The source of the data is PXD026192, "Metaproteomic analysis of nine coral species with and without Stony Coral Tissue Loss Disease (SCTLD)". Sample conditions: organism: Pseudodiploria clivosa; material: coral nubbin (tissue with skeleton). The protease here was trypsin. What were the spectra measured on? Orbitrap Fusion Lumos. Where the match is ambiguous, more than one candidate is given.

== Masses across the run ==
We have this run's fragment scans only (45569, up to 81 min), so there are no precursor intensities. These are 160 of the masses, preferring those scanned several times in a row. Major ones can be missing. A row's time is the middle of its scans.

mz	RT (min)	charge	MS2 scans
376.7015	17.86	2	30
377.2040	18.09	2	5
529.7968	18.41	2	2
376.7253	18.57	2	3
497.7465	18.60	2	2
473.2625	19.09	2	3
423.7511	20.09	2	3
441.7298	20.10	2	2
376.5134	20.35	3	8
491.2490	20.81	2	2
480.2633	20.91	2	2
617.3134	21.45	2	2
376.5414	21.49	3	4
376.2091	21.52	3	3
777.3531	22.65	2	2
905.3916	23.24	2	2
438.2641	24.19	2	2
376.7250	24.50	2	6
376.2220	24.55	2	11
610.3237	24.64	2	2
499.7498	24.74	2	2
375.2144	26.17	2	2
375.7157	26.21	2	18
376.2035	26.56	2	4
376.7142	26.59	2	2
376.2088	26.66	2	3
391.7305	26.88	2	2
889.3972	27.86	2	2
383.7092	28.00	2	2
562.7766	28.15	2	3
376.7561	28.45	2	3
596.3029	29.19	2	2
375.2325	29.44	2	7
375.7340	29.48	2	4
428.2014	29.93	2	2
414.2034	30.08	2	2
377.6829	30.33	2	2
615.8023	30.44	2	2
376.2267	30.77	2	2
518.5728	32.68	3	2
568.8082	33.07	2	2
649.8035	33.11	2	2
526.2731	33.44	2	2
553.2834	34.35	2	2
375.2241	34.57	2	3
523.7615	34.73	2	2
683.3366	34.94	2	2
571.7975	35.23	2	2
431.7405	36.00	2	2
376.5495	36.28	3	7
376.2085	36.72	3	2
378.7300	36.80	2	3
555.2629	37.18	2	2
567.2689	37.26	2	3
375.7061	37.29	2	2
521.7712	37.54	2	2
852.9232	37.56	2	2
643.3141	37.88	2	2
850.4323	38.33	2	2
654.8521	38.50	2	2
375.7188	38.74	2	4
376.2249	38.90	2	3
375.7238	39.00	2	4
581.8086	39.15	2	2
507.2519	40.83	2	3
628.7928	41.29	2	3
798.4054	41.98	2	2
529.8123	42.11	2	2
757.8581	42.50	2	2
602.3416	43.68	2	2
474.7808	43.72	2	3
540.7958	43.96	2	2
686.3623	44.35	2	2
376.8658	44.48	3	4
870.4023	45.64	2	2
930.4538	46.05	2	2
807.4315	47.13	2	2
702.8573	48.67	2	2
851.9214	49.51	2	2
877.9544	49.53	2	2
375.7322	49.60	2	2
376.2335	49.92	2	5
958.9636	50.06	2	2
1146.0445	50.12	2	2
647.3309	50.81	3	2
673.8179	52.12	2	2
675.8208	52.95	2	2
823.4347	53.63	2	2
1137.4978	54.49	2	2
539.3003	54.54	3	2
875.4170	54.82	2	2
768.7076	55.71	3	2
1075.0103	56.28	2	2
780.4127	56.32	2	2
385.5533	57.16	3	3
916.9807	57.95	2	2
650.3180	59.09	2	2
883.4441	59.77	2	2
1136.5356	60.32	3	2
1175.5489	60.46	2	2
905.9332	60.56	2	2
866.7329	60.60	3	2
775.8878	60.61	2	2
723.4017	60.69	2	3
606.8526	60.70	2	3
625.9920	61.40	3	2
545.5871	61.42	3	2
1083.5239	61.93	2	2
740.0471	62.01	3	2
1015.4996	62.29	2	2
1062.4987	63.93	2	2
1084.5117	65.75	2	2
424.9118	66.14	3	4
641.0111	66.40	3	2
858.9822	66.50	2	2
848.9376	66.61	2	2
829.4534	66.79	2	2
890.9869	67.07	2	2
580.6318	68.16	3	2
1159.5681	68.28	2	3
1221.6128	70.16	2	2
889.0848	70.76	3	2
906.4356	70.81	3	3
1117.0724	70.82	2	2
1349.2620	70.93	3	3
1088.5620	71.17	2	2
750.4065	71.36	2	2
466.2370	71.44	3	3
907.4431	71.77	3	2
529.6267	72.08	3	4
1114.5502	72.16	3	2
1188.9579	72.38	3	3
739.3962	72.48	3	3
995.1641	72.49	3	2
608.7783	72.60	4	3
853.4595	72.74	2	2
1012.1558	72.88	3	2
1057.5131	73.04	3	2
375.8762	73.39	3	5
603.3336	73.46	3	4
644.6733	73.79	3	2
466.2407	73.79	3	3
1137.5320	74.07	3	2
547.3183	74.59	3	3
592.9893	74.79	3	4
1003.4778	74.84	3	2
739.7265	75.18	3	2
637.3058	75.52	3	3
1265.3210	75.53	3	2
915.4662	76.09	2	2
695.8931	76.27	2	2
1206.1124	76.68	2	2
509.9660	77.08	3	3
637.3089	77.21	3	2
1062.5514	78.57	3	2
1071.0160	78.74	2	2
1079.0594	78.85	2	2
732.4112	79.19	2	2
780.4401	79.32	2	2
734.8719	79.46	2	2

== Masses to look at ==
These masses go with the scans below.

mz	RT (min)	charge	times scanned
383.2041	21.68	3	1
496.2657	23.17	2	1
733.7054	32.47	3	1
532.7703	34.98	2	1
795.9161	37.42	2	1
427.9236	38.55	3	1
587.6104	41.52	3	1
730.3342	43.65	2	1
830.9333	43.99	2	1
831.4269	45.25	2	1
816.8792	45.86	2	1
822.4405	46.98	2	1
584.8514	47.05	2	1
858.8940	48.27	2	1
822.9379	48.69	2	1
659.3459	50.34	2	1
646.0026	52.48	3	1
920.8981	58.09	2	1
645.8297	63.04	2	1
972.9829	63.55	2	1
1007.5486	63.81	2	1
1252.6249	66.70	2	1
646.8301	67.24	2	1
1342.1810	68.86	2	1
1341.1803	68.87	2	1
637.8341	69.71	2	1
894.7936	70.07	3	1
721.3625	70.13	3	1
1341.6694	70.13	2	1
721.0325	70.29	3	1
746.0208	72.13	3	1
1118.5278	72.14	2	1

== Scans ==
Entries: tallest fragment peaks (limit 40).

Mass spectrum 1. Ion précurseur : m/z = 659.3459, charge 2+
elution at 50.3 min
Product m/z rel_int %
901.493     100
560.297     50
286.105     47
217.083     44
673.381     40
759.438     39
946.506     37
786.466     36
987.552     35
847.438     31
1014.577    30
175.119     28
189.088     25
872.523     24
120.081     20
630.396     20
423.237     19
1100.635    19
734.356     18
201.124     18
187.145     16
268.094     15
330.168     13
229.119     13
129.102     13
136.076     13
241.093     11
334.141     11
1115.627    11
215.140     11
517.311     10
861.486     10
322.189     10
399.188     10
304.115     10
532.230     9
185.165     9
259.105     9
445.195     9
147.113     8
Putative peptide: GNSIVIMEALDR
Match probability: 90%
Peak identities: 175.119 is y1 | 241.093 is b3-H2O | 259.105 is b3 | 734.356 is y6 | 847.438 is y7 | 946.506 is y8

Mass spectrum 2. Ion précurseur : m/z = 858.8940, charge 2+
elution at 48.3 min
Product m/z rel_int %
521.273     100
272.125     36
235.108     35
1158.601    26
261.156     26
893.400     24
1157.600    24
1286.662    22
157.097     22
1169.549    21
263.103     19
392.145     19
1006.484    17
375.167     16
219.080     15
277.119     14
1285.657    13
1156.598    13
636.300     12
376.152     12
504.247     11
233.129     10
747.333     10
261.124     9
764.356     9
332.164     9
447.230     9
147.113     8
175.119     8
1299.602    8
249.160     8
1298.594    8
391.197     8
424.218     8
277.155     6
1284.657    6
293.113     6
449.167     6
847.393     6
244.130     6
Putative peptide: GIDFDYIEQDPYNK
Match probability: 99%
Peak identities: 147.113 is y1 | 244.130 is y2-NH3 | 261.156 is y2 | 375.167 is PYN internal | 376.152 is DPY internal | 424.218 is y3 | 504.247 is y4-NH3 | 521.273 is y4 | 636.300 is y5 | 747.333 is y6-NH3 | 764.356 is y6 | 893.400 is y7 | 1006.484 is y8 | 1169.549 is y9

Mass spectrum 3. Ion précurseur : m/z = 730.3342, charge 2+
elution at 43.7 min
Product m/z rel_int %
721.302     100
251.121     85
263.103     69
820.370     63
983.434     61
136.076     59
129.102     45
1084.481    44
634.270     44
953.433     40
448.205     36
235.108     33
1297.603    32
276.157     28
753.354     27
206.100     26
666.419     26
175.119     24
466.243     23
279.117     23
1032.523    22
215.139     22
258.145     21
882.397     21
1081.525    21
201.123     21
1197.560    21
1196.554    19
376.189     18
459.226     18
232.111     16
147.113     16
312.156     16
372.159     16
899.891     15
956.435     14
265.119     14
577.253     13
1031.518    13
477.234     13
Putative peptide: FN[Deamidated]LTYVSGEGDEK
Match probability: 95%
Peak identities: 129.102 is y1-H2O | 136.076 is imm(Y) | 147.113 is y1 | 215.139 is LT internal | 235.108 is a2 | 258.145 is y2-H2O | 263.103 is b2 | 265.119 is TY internal | 276.157 is y2 | 376.189 is b3 | 448.205 is y4 | 459.226 is b4-H2O | 477.234 is b4 | 577.253 is y5 | 634.270 is y6 | 721.302 is y7 | 820.370 is y8 | 983.434 is y9 | 1084.481 is y10 | 1197.560 is y11

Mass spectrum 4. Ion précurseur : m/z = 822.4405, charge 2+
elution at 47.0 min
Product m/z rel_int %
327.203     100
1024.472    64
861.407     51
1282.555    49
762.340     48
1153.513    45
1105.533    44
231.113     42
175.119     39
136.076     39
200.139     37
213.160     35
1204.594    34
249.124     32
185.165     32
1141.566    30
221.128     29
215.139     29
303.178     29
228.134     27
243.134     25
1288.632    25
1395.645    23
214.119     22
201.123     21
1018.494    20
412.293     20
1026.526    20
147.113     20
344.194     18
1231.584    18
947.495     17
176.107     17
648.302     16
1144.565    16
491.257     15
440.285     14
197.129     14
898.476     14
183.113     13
Putative peptide: IVNIVSGELNNAAAMK
Match probability: 90%
Peak identities: 147.113 is y1 | 185.165 is a2 | 213.160 is b2 | 214.119 is AAA internal | 327.203 is b3 | 412.293 is a4 | 440.285 is b4 | 491.257 is y5 | 1018.494 is y10 | 1105.533 is y11 | 1204.594 is y12

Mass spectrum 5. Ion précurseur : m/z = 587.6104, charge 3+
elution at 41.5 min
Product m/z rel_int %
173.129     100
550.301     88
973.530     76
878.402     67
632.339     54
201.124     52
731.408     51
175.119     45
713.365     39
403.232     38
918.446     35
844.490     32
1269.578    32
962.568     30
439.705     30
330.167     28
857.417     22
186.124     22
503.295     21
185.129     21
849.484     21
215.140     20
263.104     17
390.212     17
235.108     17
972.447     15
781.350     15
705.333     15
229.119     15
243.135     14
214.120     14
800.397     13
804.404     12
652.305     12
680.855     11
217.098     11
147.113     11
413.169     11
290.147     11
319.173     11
Putative peptide: FDTKPGE[Methyl]DGSYFIDR
Match probability: 70%
Alternative assignments: FETKPGEDGSYFIDR (confidence 5%); FDTKPGED[Methyl]GSYFIDR (confidence 5%)
Peak identities (best match): 175.119 is y1 | 235.108 is a2 | 263.104 is b2 | 290.147 is y2 | 403.232 is y3 | 413.169 is PGE[Methyl]D internal | 550.301 is y4 | 713.365 is y5 | 800.397 is y6 | 857.417 is y7 | 972.447 is y8 | 1269.578 is y11

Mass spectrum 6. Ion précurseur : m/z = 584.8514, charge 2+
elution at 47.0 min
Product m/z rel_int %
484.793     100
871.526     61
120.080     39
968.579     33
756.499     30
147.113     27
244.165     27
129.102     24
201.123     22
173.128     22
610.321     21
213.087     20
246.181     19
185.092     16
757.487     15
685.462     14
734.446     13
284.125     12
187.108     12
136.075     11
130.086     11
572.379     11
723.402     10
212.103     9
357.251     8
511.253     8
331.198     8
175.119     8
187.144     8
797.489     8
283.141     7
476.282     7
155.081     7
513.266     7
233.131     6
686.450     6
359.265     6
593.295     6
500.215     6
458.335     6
Putative peptide: LSPN[Deamidated]ALNIVVK
Match probability: 95%
Peak identities: 129.102 is y1-H2O | 130.086 is y1-NH3 | 147.113 is y1 | 173.128 is a2 | 185.092 is SP internal | 201.123 is b2 | 213.087 is PN[Deamidated] internal | 246.181 is y2 | 284.125 is PN[Deamidated]A internal | 458.335 is y4 | 476.282 is y9-NH3^2+ | 484.793 is y9^2+ | 511.253 is PN[Deamidated]ALN internal | 572.379 is y5 | 685.462 is y6 | 756.499 is y7 | 871.526 is y8 | 968.579 is y9

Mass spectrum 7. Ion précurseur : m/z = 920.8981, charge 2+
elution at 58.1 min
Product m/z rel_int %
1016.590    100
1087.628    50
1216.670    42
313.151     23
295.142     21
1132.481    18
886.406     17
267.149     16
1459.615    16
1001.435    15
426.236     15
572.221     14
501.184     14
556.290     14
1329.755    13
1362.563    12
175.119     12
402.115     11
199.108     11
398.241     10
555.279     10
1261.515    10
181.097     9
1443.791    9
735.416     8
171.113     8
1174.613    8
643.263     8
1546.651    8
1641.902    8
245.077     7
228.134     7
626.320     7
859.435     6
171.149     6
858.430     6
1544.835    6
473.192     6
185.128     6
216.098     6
Putative peptide: FFAPTEM[Oxidation]N[Deamidated]SQDFFSR
Match probability: 55%
Peak identities: 175.119 is y1 | 267.149 is a2 | 295.142 is b2 | 556.290 is y4 | 886.406 is y7 | 1001.435 is y8 | 1546.651 is y13

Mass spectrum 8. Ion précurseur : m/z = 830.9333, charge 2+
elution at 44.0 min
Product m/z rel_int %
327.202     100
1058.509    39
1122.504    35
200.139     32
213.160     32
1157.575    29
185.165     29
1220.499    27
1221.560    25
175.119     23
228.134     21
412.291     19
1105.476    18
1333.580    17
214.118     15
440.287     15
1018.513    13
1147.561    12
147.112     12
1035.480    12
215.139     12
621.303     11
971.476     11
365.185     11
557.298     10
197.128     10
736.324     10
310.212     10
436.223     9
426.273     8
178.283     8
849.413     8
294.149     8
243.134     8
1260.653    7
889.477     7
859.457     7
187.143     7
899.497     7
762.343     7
Against scan 4, this peptide measures about 16.99 Da heavier. Shared peaks include scan 4's b2, b3, b4 and y1. Shifted by that mass: that scan's y10 to 1035.480, y11 to 1122.504.
Putative peptide: IVNIVSGELN[Deamidated]NAAAM[Oxidation]K
Match probability: 95%
Peak identities: 147.112 is y1 | 185.165 is a2 | 200.139 is NI-CO internal | 213.160 is b2 | 214.118 is VN internal | 215.139 is EL-CO internal | 228.134 is NI internal | 243.134 is EL internal | 294.149 is y2 | 327.202 is b3 | 365.185 is y3 | 412.291 is a4 | 426.273 is VNIV internal | 436.223 is y4 | 440.287 is b4 | 621.303 is y6 | 736.324 is y7 | 849.413 is y8 | 971.476 is y10-CH4SO | 1035.480 is y10 | 1058.509 is y11-CH4SO | 1105.476 is y11-NH3 | 1122.504 is y11 | 1157.575 is y12-CH4SO

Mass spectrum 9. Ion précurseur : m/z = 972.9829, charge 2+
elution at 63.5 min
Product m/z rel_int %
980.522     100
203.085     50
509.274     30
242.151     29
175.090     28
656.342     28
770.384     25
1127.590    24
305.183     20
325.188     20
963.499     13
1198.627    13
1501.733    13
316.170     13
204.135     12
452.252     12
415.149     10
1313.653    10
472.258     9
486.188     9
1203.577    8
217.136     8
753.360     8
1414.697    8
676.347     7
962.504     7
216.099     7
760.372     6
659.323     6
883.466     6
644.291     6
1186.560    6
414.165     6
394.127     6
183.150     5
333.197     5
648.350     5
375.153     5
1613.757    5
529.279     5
Putative peptide: unknown

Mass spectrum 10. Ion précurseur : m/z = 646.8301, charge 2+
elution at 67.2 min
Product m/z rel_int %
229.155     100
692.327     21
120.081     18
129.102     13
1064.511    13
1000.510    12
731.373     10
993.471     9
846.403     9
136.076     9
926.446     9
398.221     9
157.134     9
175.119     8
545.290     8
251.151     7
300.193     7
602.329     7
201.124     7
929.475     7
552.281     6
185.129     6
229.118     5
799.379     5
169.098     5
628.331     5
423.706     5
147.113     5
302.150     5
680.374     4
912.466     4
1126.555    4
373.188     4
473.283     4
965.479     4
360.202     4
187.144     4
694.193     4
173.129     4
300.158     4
Putative peptide: no reliable match

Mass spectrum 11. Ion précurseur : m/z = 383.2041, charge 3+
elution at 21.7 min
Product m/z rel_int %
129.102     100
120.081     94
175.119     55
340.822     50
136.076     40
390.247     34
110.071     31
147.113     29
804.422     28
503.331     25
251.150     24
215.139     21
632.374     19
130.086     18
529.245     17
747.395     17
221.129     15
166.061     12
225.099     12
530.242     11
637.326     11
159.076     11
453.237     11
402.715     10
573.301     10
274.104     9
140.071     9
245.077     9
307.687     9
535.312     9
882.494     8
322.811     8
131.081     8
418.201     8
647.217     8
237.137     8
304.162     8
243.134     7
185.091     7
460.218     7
Putative peptide: IETGDELSKR
Match probability: 99%
Peak identities: 175.119 is y1 | 215.139 is a2 | 243.134 is b2 | 274.104 is TGD internal | 307.687 is y5-H2O^2+ | 390.247 is y3 | 402.715 is y7^2+ | 453.237 is y8^2+ | 503.331 is y4 | 632.374 is y5 | 747.395 is y6 | 804.422 is y7

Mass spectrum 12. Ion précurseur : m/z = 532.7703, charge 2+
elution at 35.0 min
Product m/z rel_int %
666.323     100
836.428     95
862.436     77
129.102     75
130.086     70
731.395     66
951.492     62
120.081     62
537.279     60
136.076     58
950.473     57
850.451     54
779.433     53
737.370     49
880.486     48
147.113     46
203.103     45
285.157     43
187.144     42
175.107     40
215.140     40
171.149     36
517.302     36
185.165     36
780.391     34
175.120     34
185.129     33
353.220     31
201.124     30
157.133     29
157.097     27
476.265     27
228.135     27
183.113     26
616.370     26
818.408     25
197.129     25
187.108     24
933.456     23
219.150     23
Putative peptide: TTMDVIDAAK
Match probability: 99%
Peak identities: 129.102 is y1-H2O | 130.086 is y1-NH3 | 147.113 is y1 | 175.107 is a2 | 201.124 is y2-NH3 | 203.103 is b2 | 517.302 is y5 | 616.370 is y6 | 731.395 is y7 | 862.436 is y8

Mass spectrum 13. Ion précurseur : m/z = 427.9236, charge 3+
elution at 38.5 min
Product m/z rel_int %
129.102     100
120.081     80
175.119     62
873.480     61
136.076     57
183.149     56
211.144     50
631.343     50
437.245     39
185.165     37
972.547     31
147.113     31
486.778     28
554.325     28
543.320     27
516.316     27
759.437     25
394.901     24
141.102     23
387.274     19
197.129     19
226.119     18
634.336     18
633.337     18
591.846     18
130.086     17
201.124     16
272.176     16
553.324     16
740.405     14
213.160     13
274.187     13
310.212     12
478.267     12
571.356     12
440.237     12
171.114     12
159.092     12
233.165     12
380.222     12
Putative peptide: VPLVNKDELVR
Match probability: 99%
Peak identities: 175.119 is y1 | 183.149 is PL-CO internal | 185.165 is LV-CO internal | 197.129 is b2 | 211.144 is PL internal | 213.160 is LV internal | 274.187 is y2 | 310.212 is b3 | 380.222 is y6^2+ | 387.274 is y3 | 394.901 is y10^3+ | 437.245 is y7^2+ | 478.267 is y8-NH3^2+ | 486.778 is y8^2+ | 516.316 is y4 | 543.320 is y9^2+ | 554.325 is b10^2+ | 591.846 is y10^2+ | 631.343 is y5 | 759.437 is y6 | 873.480 is y7 | 972.547 is y8

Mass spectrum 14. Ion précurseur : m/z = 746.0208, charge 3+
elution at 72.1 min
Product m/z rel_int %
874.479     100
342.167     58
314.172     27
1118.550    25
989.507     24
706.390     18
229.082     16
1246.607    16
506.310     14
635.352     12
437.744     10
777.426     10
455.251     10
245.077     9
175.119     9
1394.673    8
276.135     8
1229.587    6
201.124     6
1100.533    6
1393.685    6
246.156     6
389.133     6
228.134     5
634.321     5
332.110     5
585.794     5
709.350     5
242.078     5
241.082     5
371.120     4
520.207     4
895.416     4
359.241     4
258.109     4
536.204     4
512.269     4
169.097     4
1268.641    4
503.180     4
Putative peptide: [Acetyl]-ADLLGSDEFQEDPAAEFLAR
Match probability: 99%
Peak identities: 169.097 is PA internal | 175.119 is y1 | 229.082 is b2 | 245.077 is DE internal | 246.156 is y2 | 258.109 is QE internal | 276.135 is FQ internal | 314.172 is a3 | 332.110 is SDE internal | 342.167 is b3 | 359.241 is y3 | 389.133 is GSDE internal | 437.744 is y8^2+ | 455.251 is b4 | 506.310 is y4 | 512.269 is b5 | 520.207 is DEFQ internal | 635.352 is y5 | 706.390 is y6 | 777.426 is y7 | 874.479 is y8 | 989.507 is y9 | 1100.533 is y10-H2O | 1118.550 is y10 | 1229.587 is y11-NH3 | 1246.607 is y11 | 1393.685 is y12

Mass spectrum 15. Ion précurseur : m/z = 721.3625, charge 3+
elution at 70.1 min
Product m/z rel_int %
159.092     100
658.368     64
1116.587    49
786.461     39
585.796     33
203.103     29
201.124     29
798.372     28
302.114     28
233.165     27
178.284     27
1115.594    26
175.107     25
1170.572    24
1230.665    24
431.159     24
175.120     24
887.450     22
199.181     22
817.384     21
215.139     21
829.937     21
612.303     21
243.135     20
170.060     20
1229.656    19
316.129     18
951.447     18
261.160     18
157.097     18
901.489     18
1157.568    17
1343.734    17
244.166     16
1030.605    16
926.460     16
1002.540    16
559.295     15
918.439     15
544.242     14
Putative peptide: TTWDWELIN[Deamidated]TN[Deamidated]KPIWSR
Match probability: 40%
Alternative assignments: TTWDWELINTN[Deamidated]KPIWSR isolated at M+1 (confidence 5%)
Deamidation and a 13C precursor both add about 1 Da.
Peak identities (best match): 159.092 is imm(W) | 175.107 is a2 | 175.120 is y1 | 203.103 is b2 | 215.139 is EL-CO internal | 243.135 is EL internal | 302.114 is WD internal | 316.129 is WE internal | 431.159 is DWE internal | 544.242 is DWEL internal | 559.295 is y9^2+ | 658.368 is y5 | 786.461 is y6 | 829.937 is y13^2+ | 887.450 is y14^2+ | 901.489 is y7 | 1002.540 is y8 | 1230.665 is y10 | 1343.734 is y11

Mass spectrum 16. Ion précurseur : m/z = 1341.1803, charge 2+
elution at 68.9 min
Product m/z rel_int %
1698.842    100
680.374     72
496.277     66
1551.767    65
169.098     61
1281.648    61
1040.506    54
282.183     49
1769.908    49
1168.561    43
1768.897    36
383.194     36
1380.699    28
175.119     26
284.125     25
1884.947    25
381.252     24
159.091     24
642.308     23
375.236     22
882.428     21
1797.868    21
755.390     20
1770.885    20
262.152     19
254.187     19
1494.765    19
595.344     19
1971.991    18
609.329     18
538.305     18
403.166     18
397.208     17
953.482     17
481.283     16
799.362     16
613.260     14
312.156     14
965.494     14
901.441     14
Putative peptide: VDPAIVDSSVFGNVIQSASDAAYLSR
Match probability: 99%
Peak identities: 169.098 is PA internal | 175.119 is y1 | 262.152 is y2 | 282.183 is PAI internal | 284.125 is DPA internal | 312.156 is b3 | 375.236 is y3 | 381.252 is PAIV internal | 383.194 is b4 | 397.208 is DPAI internal | 496.277 is b5 | 538.305 is y4 | 595.344 is b6 | 609.329 is y5 | 680.374 is y6 | 882.428 is y8 | 953.482 is y9 | 965.494 is b10-H2O | 1040.506 is y10 | 1168.561 is y11 | 1281.648 is y12 | 1380.699 is y13 | 1494.765 is y14 | 1551.767 is y15 | 1698.842 is y16 | 1884.947 is y18 | 1971.991 is y19

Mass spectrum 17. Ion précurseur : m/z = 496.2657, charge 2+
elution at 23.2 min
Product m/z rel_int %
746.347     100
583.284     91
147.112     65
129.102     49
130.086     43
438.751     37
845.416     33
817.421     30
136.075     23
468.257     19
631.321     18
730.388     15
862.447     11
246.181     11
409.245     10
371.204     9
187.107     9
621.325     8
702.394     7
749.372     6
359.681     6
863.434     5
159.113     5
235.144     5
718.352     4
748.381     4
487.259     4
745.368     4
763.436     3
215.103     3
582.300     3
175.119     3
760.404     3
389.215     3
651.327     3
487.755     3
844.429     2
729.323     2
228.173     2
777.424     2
Putative peptide: N[Deamidated]VRPDYVK
Match probability: 99%
Peak identities: 129.102 is y1-H2O | 130.086 is y1-NH3 | 136.075 is imm(Y) | 147.112 is y1 | 187.107 is a2 | 215.103 is b2 | 228.173 is y2-H2O | 246.181 is y2 | 371.204 is b3 | 389.215 is y6^2+ | 409.245 is y3 | 438.751 is y7^2+ | 468.257 is b4 | 487.259 is precursor-H2O^2+ | 487.755 is precursor-NH3^2+ | 583.284 is b5 | 621.325 is y5 | 718.352 is a6 | 729.323 is b6-NH3 | 746.347 is b6 | 760.404 is y6-NH3 | 777.424 is y6 | 817.421 is a7 | 845.416 is b7

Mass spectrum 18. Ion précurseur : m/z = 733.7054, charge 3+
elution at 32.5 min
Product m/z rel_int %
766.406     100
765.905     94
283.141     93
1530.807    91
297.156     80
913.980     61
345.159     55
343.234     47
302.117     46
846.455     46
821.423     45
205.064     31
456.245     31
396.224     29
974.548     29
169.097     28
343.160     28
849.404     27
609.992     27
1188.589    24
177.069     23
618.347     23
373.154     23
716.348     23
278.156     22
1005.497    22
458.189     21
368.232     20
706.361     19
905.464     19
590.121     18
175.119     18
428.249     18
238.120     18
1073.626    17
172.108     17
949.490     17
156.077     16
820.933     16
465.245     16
Putative peptide: M[Oxidation]GPAPAQPGTSN[Deamidated]VKIN[Deamidated]SSTPVK
Match probability: 85%
Peak identities: 169.097 is PA internal | 177.069 is a2 | 205.064 is b2 | 238.120 is b3-CH4SO | 283.141 is QPG internal | 297.156 is PAQ internal | 302.117 is b3 | 343.160 is PGTS internal | 343.234 is y3 | 345.159 is a4 | 373.154 is b4 | 458.189 is PGTSN[Deamidated] internal | 465.245 is PAPAQ internal | 618.347 is y6 | 716.348 is y7-NH3 | 765.905 is y15^2+ | 766.406 is y15^2+ M+1 | 820.933 is y16-H2O^2+ | 821.423 is y16-NH3^2+ | 846.455 is y8 | 905.464 is y18-NH3^2+ | 913.980 is y18^2+ | 949.490 is y19^2+ | 974.548 is y9 | 1073.626 is y10 | 1530.807 is y15

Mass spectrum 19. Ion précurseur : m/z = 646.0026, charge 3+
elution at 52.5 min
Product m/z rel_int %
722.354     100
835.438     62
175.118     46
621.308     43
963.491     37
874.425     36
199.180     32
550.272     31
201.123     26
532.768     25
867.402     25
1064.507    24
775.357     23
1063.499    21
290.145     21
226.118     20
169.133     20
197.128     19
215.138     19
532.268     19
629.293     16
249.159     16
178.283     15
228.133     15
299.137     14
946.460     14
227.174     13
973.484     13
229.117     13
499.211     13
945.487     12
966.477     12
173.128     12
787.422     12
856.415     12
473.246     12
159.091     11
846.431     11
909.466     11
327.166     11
Putative peptide: LYGPQTDVVQLTANNFR
Match probability: 99%
Peak identities: 175.118 is y1 | 197.128 is LT-H2O internal | 215.138 is LT internal | 226.118 is PQ internal | 228.133 is VQ internal | 249.159 is a2 | 327.166 is PQT internal | 473.246 is y8-H2O^2+ | 550.272 is y4 | 621.308 is y5 | 722.354 is y6 | 775.357 is b7 | 835.438 is y7 | 846.431 is a8 | 856.415 is b8-H2O | 874.425 is b8 | 945.487 is y8-H2O | 946.460 is y8-NH3 | 963.491 is y8 | 973.484 is b9

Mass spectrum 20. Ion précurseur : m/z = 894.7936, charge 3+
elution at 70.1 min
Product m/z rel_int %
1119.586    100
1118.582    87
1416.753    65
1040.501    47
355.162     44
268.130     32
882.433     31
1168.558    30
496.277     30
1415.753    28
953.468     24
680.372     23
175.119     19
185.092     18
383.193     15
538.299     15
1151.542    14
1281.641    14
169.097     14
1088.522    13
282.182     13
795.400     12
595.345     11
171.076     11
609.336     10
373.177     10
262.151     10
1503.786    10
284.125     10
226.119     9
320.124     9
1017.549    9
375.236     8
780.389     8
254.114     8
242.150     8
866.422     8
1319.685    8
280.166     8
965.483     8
Putative peptide: VDPAIVDSSVFGNVIQSASDAAYLSR isolated at M+1
Match probability: 95%
Peak identities: 175.119 is y1 | 262.151 is y2 | 282.182 is PAI internal | 284.125 is DPA internal | 375.236 is y3 | 383.193 is b4 | 496.277 is b5 | 538.299 is y4 | 595.345 is b6 | 609.336 is y5 | 680.372 is y6 | 795.400 is y7 | 866.422 is b9-H2O | 882.433 is y8 | 953.468 is y9 | 1040.501 is y10 | 1151.542 is y11-NH3 | 1168.558 is y11 | 1281.641 is y12

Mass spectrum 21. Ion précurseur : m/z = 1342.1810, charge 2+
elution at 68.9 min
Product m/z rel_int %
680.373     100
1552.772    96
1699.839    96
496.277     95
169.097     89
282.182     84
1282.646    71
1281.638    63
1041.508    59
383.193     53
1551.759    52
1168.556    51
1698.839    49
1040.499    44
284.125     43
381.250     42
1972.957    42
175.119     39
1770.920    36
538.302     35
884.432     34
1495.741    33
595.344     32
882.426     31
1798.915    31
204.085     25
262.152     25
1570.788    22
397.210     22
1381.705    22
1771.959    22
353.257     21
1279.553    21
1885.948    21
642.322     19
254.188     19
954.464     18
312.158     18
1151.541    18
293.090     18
Putative peptide: VDPAIVDSSVFGN[Deamidated]VIQSASDAAYLSR isolated at M+1
Match probability: 85%
Alternative assignments: VDPAIVDSSVFGNVIQSASDAAYLSR isolated at M+2 (confidence 5%)
Deamidation and a 13C precursor both add about 1 Da.
Peak identities (best match): 169.097 is PA internal | 175.119 is y1 | 262.152 is y2 | 282.182 is PAI internal | 284.125 is DPA internal | 312.158 is b3 | 381.250 is PAIV internal | 383.193 is b4 | 397.210 is DPAI internal | 496.277 is b5 | 538.302 is y4 | 595.344 is b6 | 680.373 is y6 | 882.426 is y8 | 884.432 is b9 | 1040.499 is y10 | 1041.508 is y10 M+1 | 1151.541 is y11-NH3 | 1168.556 is y11 | 1281.638 is y12 | 1282.646 is y12 M+1 | 1495.741 is y14 | 1552.772 is y15 | 1699.839 is y16 | 1798.915 is y17 | 1885.948 is y18 | 1972.957 is y19

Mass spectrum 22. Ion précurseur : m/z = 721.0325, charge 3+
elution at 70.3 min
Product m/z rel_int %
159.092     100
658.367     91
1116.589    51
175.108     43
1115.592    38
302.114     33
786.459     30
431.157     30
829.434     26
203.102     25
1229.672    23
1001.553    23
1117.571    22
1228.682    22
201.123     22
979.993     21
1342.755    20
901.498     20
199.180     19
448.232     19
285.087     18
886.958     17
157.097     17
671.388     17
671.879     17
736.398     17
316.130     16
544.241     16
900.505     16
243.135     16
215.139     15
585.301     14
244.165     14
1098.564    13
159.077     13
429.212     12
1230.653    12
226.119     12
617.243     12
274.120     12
Putative peptide: TTWDWELIN[Deamidated]TNKPIWSR
Match probability: 80%
Peak identities: 159.092 is imm(W) | 175.108 is a2 | 203.102 is b2 | 215.139 is EL-CO internal | 243.135 is EL internal | 274.120 is WS internal | 302.114 is WD internal | 316.130 is WE internal | 429.212 is WEL internal | 431.157 is DWE internal | 448.232 is y3 | 544.241 is DWEL internal | 658.367 is y5 | 671.879 is y11^2+ | 736.398 is y12^2+ | 786.459 is y6 | 829.434 is y13^2+ | 886.958 is y14^2+ | 900.505 is y7 | 979.993 is y15^2+ | 1001.553 is y8 | 1098.564 is y9-H2O | 1116.589 is y9 | 1229.672 is y10 | 1342.755 is y11

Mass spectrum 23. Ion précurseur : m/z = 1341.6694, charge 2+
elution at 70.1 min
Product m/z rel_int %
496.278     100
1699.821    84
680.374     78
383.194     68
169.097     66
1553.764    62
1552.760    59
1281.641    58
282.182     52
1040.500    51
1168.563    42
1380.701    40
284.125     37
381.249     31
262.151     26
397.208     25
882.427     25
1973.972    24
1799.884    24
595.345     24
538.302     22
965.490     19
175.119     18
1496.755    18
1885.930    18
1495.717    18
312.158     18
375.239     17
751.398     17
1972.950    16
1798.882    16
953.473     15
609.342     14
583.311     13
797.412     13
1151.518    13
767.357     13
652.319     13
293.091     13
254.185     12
Against scan 16, the neutral mass is about 0.98 Da heavier. The peaks in common include scan 16's y5, y6, y8, y9, y10, y11, y12 and y13. Shifted by that mass: that scan's y14 to 1495.717, y15 to 1552.760, y16 to 1699.821, y18 to 1885.930, y19 to 1972.950.
Putative peptide: VDPAIVDSSVFGN[Deamidated]VIQSASDAAYLSR
Match probability: 98%
Peak identities: 169.097 is PA internal | 175.119 is y1 | 262.151 is y2 | 282.182 is PAI internal | 284.125 is DPA internal | 312.158 is b3 | 375.239 is y3 | 381.249 is PAIV internal | 383.194 is b4 | 397.208 is DPAI internal | 496.278 is b5 | 538.302 is y4 | 583.311 is PAIVDS internal | 595.345 is b6 | 609.342 is y5 | 680.374 is y6 | 797.412 is b8 | 882.427 is y8 | 953.473 is y9 | 965.490 is b10-H2O | 1040.500 is y10 | 1151.518 is y11-NH3 | 1168.563 is y11 | 1281.641 is y12 | 1380.701 is y13 | 1495.717 is y14 | 1496.755 is b15-H2O | 1552.760 is y15 | 1553.764 is y15 M+1 | 1699.821 is y16 | 1798.882 is y17 | 1799.884 is y17 M+1 | 1885.930 is y18 | 1972.950 is y19

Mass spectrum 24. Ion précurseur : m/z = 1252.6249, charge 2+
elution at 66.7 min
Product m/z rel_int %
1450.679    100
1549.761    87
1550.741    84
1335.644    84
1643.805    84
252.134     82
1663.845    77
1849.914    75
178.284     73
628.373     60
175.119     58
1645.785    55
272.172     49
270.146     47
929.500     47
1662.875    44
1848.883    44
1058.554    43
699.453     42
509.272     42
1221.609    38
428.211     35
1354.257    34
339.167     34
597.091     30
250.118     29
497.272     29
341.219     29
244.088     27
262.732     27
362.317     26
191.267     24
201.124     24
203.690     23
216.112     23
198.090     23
Putative peptide: ASPATVQWLVDNYETAEGVSLPR isolated at M+1
Match probability: 75%
Alternative assignments: ASPATVQ[Deamidated]WLVDNYETAEGVSLPR (confidence 25%)
Deamidation and a 13C precursor both add about 1 Da.
Peak identities (best match): 175.119 is y1 | 201.124 is TV internal | 252.134 is PAT-H2O internal | 270.146 is PAT internal | 272.172 is y2 | 428.211 is b5 | 497.272 is PATVQ internal | 509.272 is b6-H2O | 628.373 is y6 | 929.500 is y9 | 1058.554 is y10 | 1221.609 is y11 | 1335.644 is y12 | 1450.679 is y13 | 1549.761 is y14 | 1645.785 is y15-NH3 | 1848.883 is y16

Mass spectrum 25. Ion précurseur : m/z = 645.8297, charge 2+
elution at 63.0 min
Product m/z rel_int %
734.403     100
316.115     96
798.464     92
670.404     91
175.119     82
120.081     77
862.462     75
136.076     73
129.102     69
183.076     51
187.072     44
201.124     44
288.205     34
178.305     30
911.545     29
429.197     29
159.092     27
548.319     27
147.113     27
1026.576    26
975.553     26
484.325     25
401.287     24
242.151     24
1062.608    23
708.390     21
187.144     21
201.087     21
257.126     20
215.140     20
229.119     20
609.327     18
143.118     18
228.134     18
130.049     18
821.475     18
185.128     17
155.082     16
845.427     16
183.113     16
Putative peptide: [Acetyl]-SADLQWM[Oxidation]IIR
Match probability: 99%
Peak identities: 130.049 is b1 | 159.092 is imm(W) | 175.119 is y1 | 183.076 is b2-H2O | 187.072 is AD internal | 201.087 is b2 | 201.124 is DL-CO internal | 229.119 is DL internal | 242.151 is LQ internal | 288.205 is y2 | 316.115 is b3 | 401.287 is y3 | 429.197 is b4 | 484.325 is y4-CH4SO | 548.319 is y4 | 670.404 is y5-CH4SO | 734.403 is y5 | 798.464 is y6-CH4SO | 845.427 is y6-NH3 | 862.462 is y6 | 911.545 is y7-CH4SO | 975.553 is y7 | 1026.576 is y8-CH4SO

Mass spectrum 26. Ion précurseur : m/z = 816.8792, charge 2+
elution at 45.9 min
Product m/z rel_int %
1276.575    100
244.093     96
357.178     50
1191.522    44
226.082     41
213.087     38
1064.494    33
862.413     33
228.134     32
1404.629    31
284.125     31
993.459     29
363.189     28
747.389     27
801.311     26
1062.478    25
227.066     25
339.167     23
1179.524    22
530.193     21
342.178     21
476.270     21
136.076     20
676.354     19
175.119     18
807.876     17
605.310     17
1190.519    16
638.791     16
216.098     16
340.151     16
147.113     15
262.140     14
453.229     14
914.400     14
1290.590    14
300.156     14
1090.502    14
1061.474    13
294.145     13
Putative peptide: QDLPN[Deamidated]AMN[Deamidated]AAEITDK
Match probability: 99%
Peak identities: 147.113 is y1 | 213.087 is PN[Deamidated] internal | 216.098 is a2 | 226.082 is b2-H2O | 227.066 is b2-NH3 | 244.093 is b2 | 262.140 is y2 | 284.125 is PN[Deamidated]A internal | 339.167 is b3-H2O | 340.151 is b3-NH3 | 357.178 is b3 | 363.189 is y3 | 476.270 is y4 | 530.193 is PN[Deamidated]AMN[Deamidated] internal | 605.310 is y5 | 638.791 is y12^2+ | 676.354 is y6 | 747.389 is y7 | 807.876 is precursor-H2O^2+ | 862.413 is y8 | 993.459 is y9 | 1064.494 is y10 | 1179.524 is y11 | 1276.575 is y12

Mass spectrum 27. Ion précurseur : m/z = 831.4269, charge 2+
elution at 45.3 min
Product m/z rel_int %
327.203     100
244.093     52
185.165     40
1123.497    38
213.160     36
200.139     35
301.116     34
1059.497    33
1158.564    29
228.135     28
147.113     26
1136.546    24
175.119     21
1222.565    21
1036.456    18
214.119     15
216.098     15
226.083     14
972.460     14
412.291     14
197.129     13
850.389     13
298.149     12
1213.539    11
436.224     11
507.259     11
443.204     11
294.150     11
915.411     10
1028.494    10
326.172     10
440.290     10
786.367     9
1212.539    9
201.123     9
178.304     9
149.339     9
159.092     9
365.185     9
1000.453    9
Against scan 8, this peptide measures about 0.99 Da heavier. Shared peaks include that scan's b2, b3, b4, y1, y2, y3 and y4. Moved by the same mass: scan 8's y8 to 850.389, y10 to 1036.456, y11 to 1123.497.
Putative peptide: IVNIVSGELN[Deamidated]N[Deamidated]AAAM[Oxidation]K
Match probability: 95%
Peak identities: 147.113 is y1 | 185.165 is a2 | 200.139 is NI-CO internal | 213.160 is b2 | 214.119 is VN internal | 228.135 is NI internal | 294.150 is y2 | 327.203 is b3 | 365.185 is y3 | 412.291 is a4 | 436.224 is y4 | 440.290 is b4 | 507.259 is y5 | 850.389 is y8 | 972.460 is y10-CH4SO | 1036.456 is y10 | 1059.497 is y11-CH4SO | 1123.497 is y11 | 1158.564 is y12-CH4SO | 1222.565 is y12

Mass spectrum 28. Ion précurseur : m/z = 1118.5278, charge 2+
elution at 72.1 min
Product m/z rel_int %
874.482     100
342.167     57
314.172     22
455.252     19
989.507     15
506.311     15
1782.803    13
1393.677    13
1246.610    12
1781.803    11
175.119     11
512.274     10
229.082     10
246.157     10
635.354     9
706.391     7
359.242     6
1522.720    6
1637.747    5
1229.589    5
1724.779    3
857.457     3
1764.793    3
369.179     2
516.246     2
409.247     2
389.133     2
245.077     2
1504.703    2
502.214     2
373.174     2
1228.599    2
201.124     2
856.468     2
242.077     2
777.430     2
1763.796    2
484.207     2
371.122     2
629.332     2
Same neutral mass as scan 14, at another charge and at about the same time. Recurring here: that scan's y4, y5, y6, y7, y8, y9, y11 and y12.
Putative peptide: [Acetyl]-ADLLGSDEFQEDPAAEFLAR
Match probability: 99%
Peak identities: 175.119 is y1 | 229.082 is b2 | 245.077 is DE internal | 246.157 is y2 | 314.172 is a3 | 342.167 is b3 | 359.242 is y3 | 369.179 is PAAE internal | 373.174 is LGSD internal | 389.133 is GSDE internal | 455.252 is b4 | 506.311 is y4 | 512.274 is b5 | 516.246 is PAAEF internal | 629.332 is PAAEFL internal | 635.354 is y5 | 706.391 is y6 | 777.430 is y7 | 856.468 is y8-H2O | 857.457 is y8-NH3 | 874.482 is y8 | 989.507 is y9 | 1228.599 is y11-H2O | 1229.589 is y11-NH3 | 1246.610 is y11 | 1393.677 is y12 | 1504.703 is y13-H2O | 1522.720 is y13 | 1637.747 is y14 | 1724.779 is y15 | 1763.796 is y16-H2O | 1764.793 is y16-H2O M+1 | 1781.803 is y16 | 1782.803 is y16 M+1

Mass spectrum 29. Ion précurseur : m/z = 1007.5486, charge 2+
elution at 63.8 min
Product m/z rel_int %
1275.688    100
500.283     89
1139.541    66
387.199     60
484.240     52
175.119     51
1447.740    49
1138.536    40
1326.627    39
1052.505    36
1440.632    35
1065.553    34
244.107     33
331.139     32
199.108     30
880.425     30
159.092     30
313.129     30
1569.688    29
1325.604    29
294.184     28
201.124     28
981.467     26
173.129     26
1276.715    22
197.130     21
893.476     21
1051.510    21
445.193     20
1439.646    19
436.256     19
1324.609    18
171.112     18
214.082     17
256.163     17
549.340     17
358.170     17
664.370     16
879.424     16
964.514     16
Putative peptide: AALPTIGDPITATQLAN[Deamidated]FAK
Match probability: 75%
Peak identities: 201.124 is y2-NH3 | 256.163 is b3 | 436.256 is b5-H2O | 484.240 is PTIGD internal | 549.340 is b6-H2O | 664.370 is y6 | 893.476 is y8 | 964.514 is y9 | 1065.553 is y10 | 1275.688 is y12 | 1447.740 is y14

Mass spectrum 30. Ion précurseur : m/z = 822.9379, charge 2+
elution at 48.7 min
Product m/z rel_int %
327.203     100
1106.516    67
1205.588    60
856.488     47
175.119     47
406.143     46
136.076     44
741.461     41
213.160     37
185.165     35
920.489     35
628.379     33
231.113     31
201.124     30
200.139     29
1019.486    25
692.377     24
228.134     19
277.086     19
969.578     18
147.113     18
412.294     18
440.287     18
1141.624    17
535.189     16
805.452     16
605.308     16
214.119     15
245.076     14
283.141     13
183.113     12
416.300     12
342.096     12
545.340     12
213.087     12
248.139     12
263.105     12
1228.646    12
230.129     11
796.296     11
Compared with scan 4, this peptide measures about 0.99 Da heavier. Recurring here: that scan's b2, b3, b4 and y1. Shifted by that mass: scan 4's y10 to 1019.486, y11 to 1106.516, y12 to 1205.588.
Putative peptide: IVNIVSGELN[Deamidated]NAAAMK
Match probability: 85%
Peak identities: 147.113 is y1 | 185.165 is a2 | 213.160 is b2 | 214.119 is AAA internal | 327.203 is b3 | 412.294 is a4 | 440.287 is b4 | 605.308 is y6 | 1019.486 is y10 | 1106.516 is y11 | 1205.588 is y12

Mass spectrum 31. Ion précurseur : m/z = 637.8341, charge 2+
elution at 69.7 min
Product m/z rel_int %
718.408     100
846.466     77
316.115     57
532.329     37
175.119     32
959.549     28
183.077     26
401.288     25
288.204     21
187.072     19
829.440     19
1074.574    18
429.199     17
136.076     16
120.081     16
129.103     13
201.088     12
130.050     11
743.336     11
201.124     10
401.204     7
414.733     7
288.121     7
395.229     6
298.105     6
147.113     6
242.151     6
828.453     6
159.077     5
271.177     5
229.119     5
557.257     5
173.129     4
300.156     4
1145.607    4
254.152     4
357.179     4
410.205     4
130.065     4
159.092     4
Relative to scan 25, the neutral mass is about 15.99 Da lighter. Recurring here: that scan's b1, b2, b3, b4, y1, y2 and y3. Shifted by that mass: scan 25's y4 to 532.329, y5 to 718.408, y6 to 846.466, y7 to 959.549.
Putative peptide: [Acetyl]-SADLQWMIIR
Match probability: 99%
Peak identities: 130.050 is b1 | 159.077 is AD-CO internal | 159.092 is imm(W) | 175.119 is y1 | 183.077 is b2-H2O | 187.072 is AD internal | 201.088 is b2 | 201.124 is DL-CO internal | 229.119 is DL internal | 242.151 is LQ internal | 271.177 is y2-NH3 | 288.121 is a3 | 288.204 is y2 | 298.105 is b3-H2O | 300.156 is ADL internal | 316.115 is b3 | 357.179 is DLQ internal | 401.204 is a4 | 401.288 is y3 | 429.199 is b4 | 532.329 is y4 | 557.257 is b5 | 718.408 is y5 | 743.336 is b6 | 829.440 is y6-NH3 | 846.466 is y6 | 959.549 is y7 | 1074.574 is y8 | 1145.607 is y9

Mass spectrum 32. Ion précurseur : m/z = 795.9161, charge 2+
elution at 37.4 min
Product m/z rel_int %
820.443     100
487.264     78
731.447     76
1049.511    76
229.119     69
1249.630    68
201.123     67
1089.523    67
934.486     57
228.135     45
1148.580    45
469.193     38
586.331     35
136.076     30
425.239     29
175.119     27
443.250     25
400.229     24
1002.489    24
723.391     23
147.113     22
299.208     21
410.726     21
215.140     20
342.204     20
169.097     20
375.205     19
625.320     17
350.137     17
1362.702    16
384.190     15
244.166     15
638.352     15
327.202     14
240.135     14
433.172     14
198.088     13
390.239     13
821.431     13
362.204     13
Putative peptide: DLLTVN[Deamidated]NPHVSPQR
Match probability: 98%
Peak identities: 175.119 is y1 | 201.123 is a2 | 215.140 is LT internal | 229.119 is b2 | 342.204 is b3 | 400.229 is y3 | 410.726 is y7^2+ | 425.239 is b4-H2O | 443.250 is b4 | 487.264 is y4 | 586.331 is y5 | 625.320 is y11^2+ | 723.391 is y6 | 820.443 is y7 | 934.486 is y8 | 1049.511 is y9 | 1148.580 is y10 | 1249.630 is y11 | 1362.702 is y12

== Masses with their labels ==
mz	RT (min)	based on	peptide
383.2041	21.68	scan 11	IETGDELSKR
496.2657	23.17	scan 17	N[Deamidated]VRPDYVK
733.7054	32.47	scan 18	M[Oxidation]GPAPAQPGTSN[Deamidated]VKIN[Deamidated]SSTPVK
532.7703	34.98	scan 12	TTMDVIDAAK
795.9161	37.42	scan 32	DLLTVN[Deamidated]NPHVSPQR
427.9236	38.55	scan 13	VPLVNKDELVR
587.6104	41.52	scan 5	FDTKPGE[Methyl]DGSYFIDR (uncertain)
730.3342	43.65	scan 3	FN[Deamidated]LTYVSGEGDEK
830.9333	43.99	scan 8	IVNIVSGELN[Deamidated]NAAAM[Oxidation]K
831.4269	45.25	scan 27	IVNIVSGELN[Deamidated]N[Deamidated]AAAM[Oxidation]K
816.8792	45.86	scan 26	QDLPN[Deamidated]AMN[Deamidated]AAEITDK
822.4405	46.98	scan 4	IVNIVSGELNNAAAMK
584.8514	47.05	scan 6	LSPN[Deamidated]ALNIVVK
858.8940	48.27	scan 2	GIDFDYIEQDPYNK
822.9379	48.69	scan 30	IVNIVSGELN[Deamidated]NAAAMK
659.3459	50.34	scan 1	GNSIVIMEALDR
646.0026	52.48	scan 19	LYGPQTDVVQLTANNFR
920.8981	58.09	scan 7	FFAPTEM[Oxidation]N[Deamidated]SQDFFSR (uncertain)
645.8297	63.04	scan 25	[Acetyl]-SADLQWM[Oxidation]IIR
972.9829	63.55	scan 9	unassigned
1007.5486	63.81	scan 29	AALPTIGDPITATQLAN[Deamidated]FAK (uncertain)
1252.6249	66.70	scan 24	ASPATVQWLVDNYETAEGVSLPR isolated at M+1 (uncertain)
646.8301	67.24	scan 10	unassigned
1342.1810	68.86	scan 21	VDPAIVDSSVFGN[Deamidated]VIQSASDAAYLSR isolated at M+1
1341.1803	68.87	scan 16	VDPAIVDSSVFGNVIQSASDAAYLSR
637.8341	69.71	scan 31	[Acetyl]-SADLQWMIIR
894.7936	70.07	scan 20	VDPAIVDSSVFGNVIQSASDAAYLSR isolated at M+1
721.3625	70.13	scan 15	TTWDWELIN[Deamidated]TN[Deamidated]KPIWSR (only a guess)
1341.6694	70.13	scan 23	VDPAIVDSSVFGN[Deamidated]VIQSASDAAYLSR
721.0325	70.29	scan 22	TTWDWELIN[Deamidated]TNKPIWSR (uncertain)
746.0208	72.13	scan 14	[Acetyl]-ADLLGSDEFQEDPAAEFLAR
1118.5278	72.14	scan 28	[Acetyl]-ADLLGSDEFQEDPAAEFLAR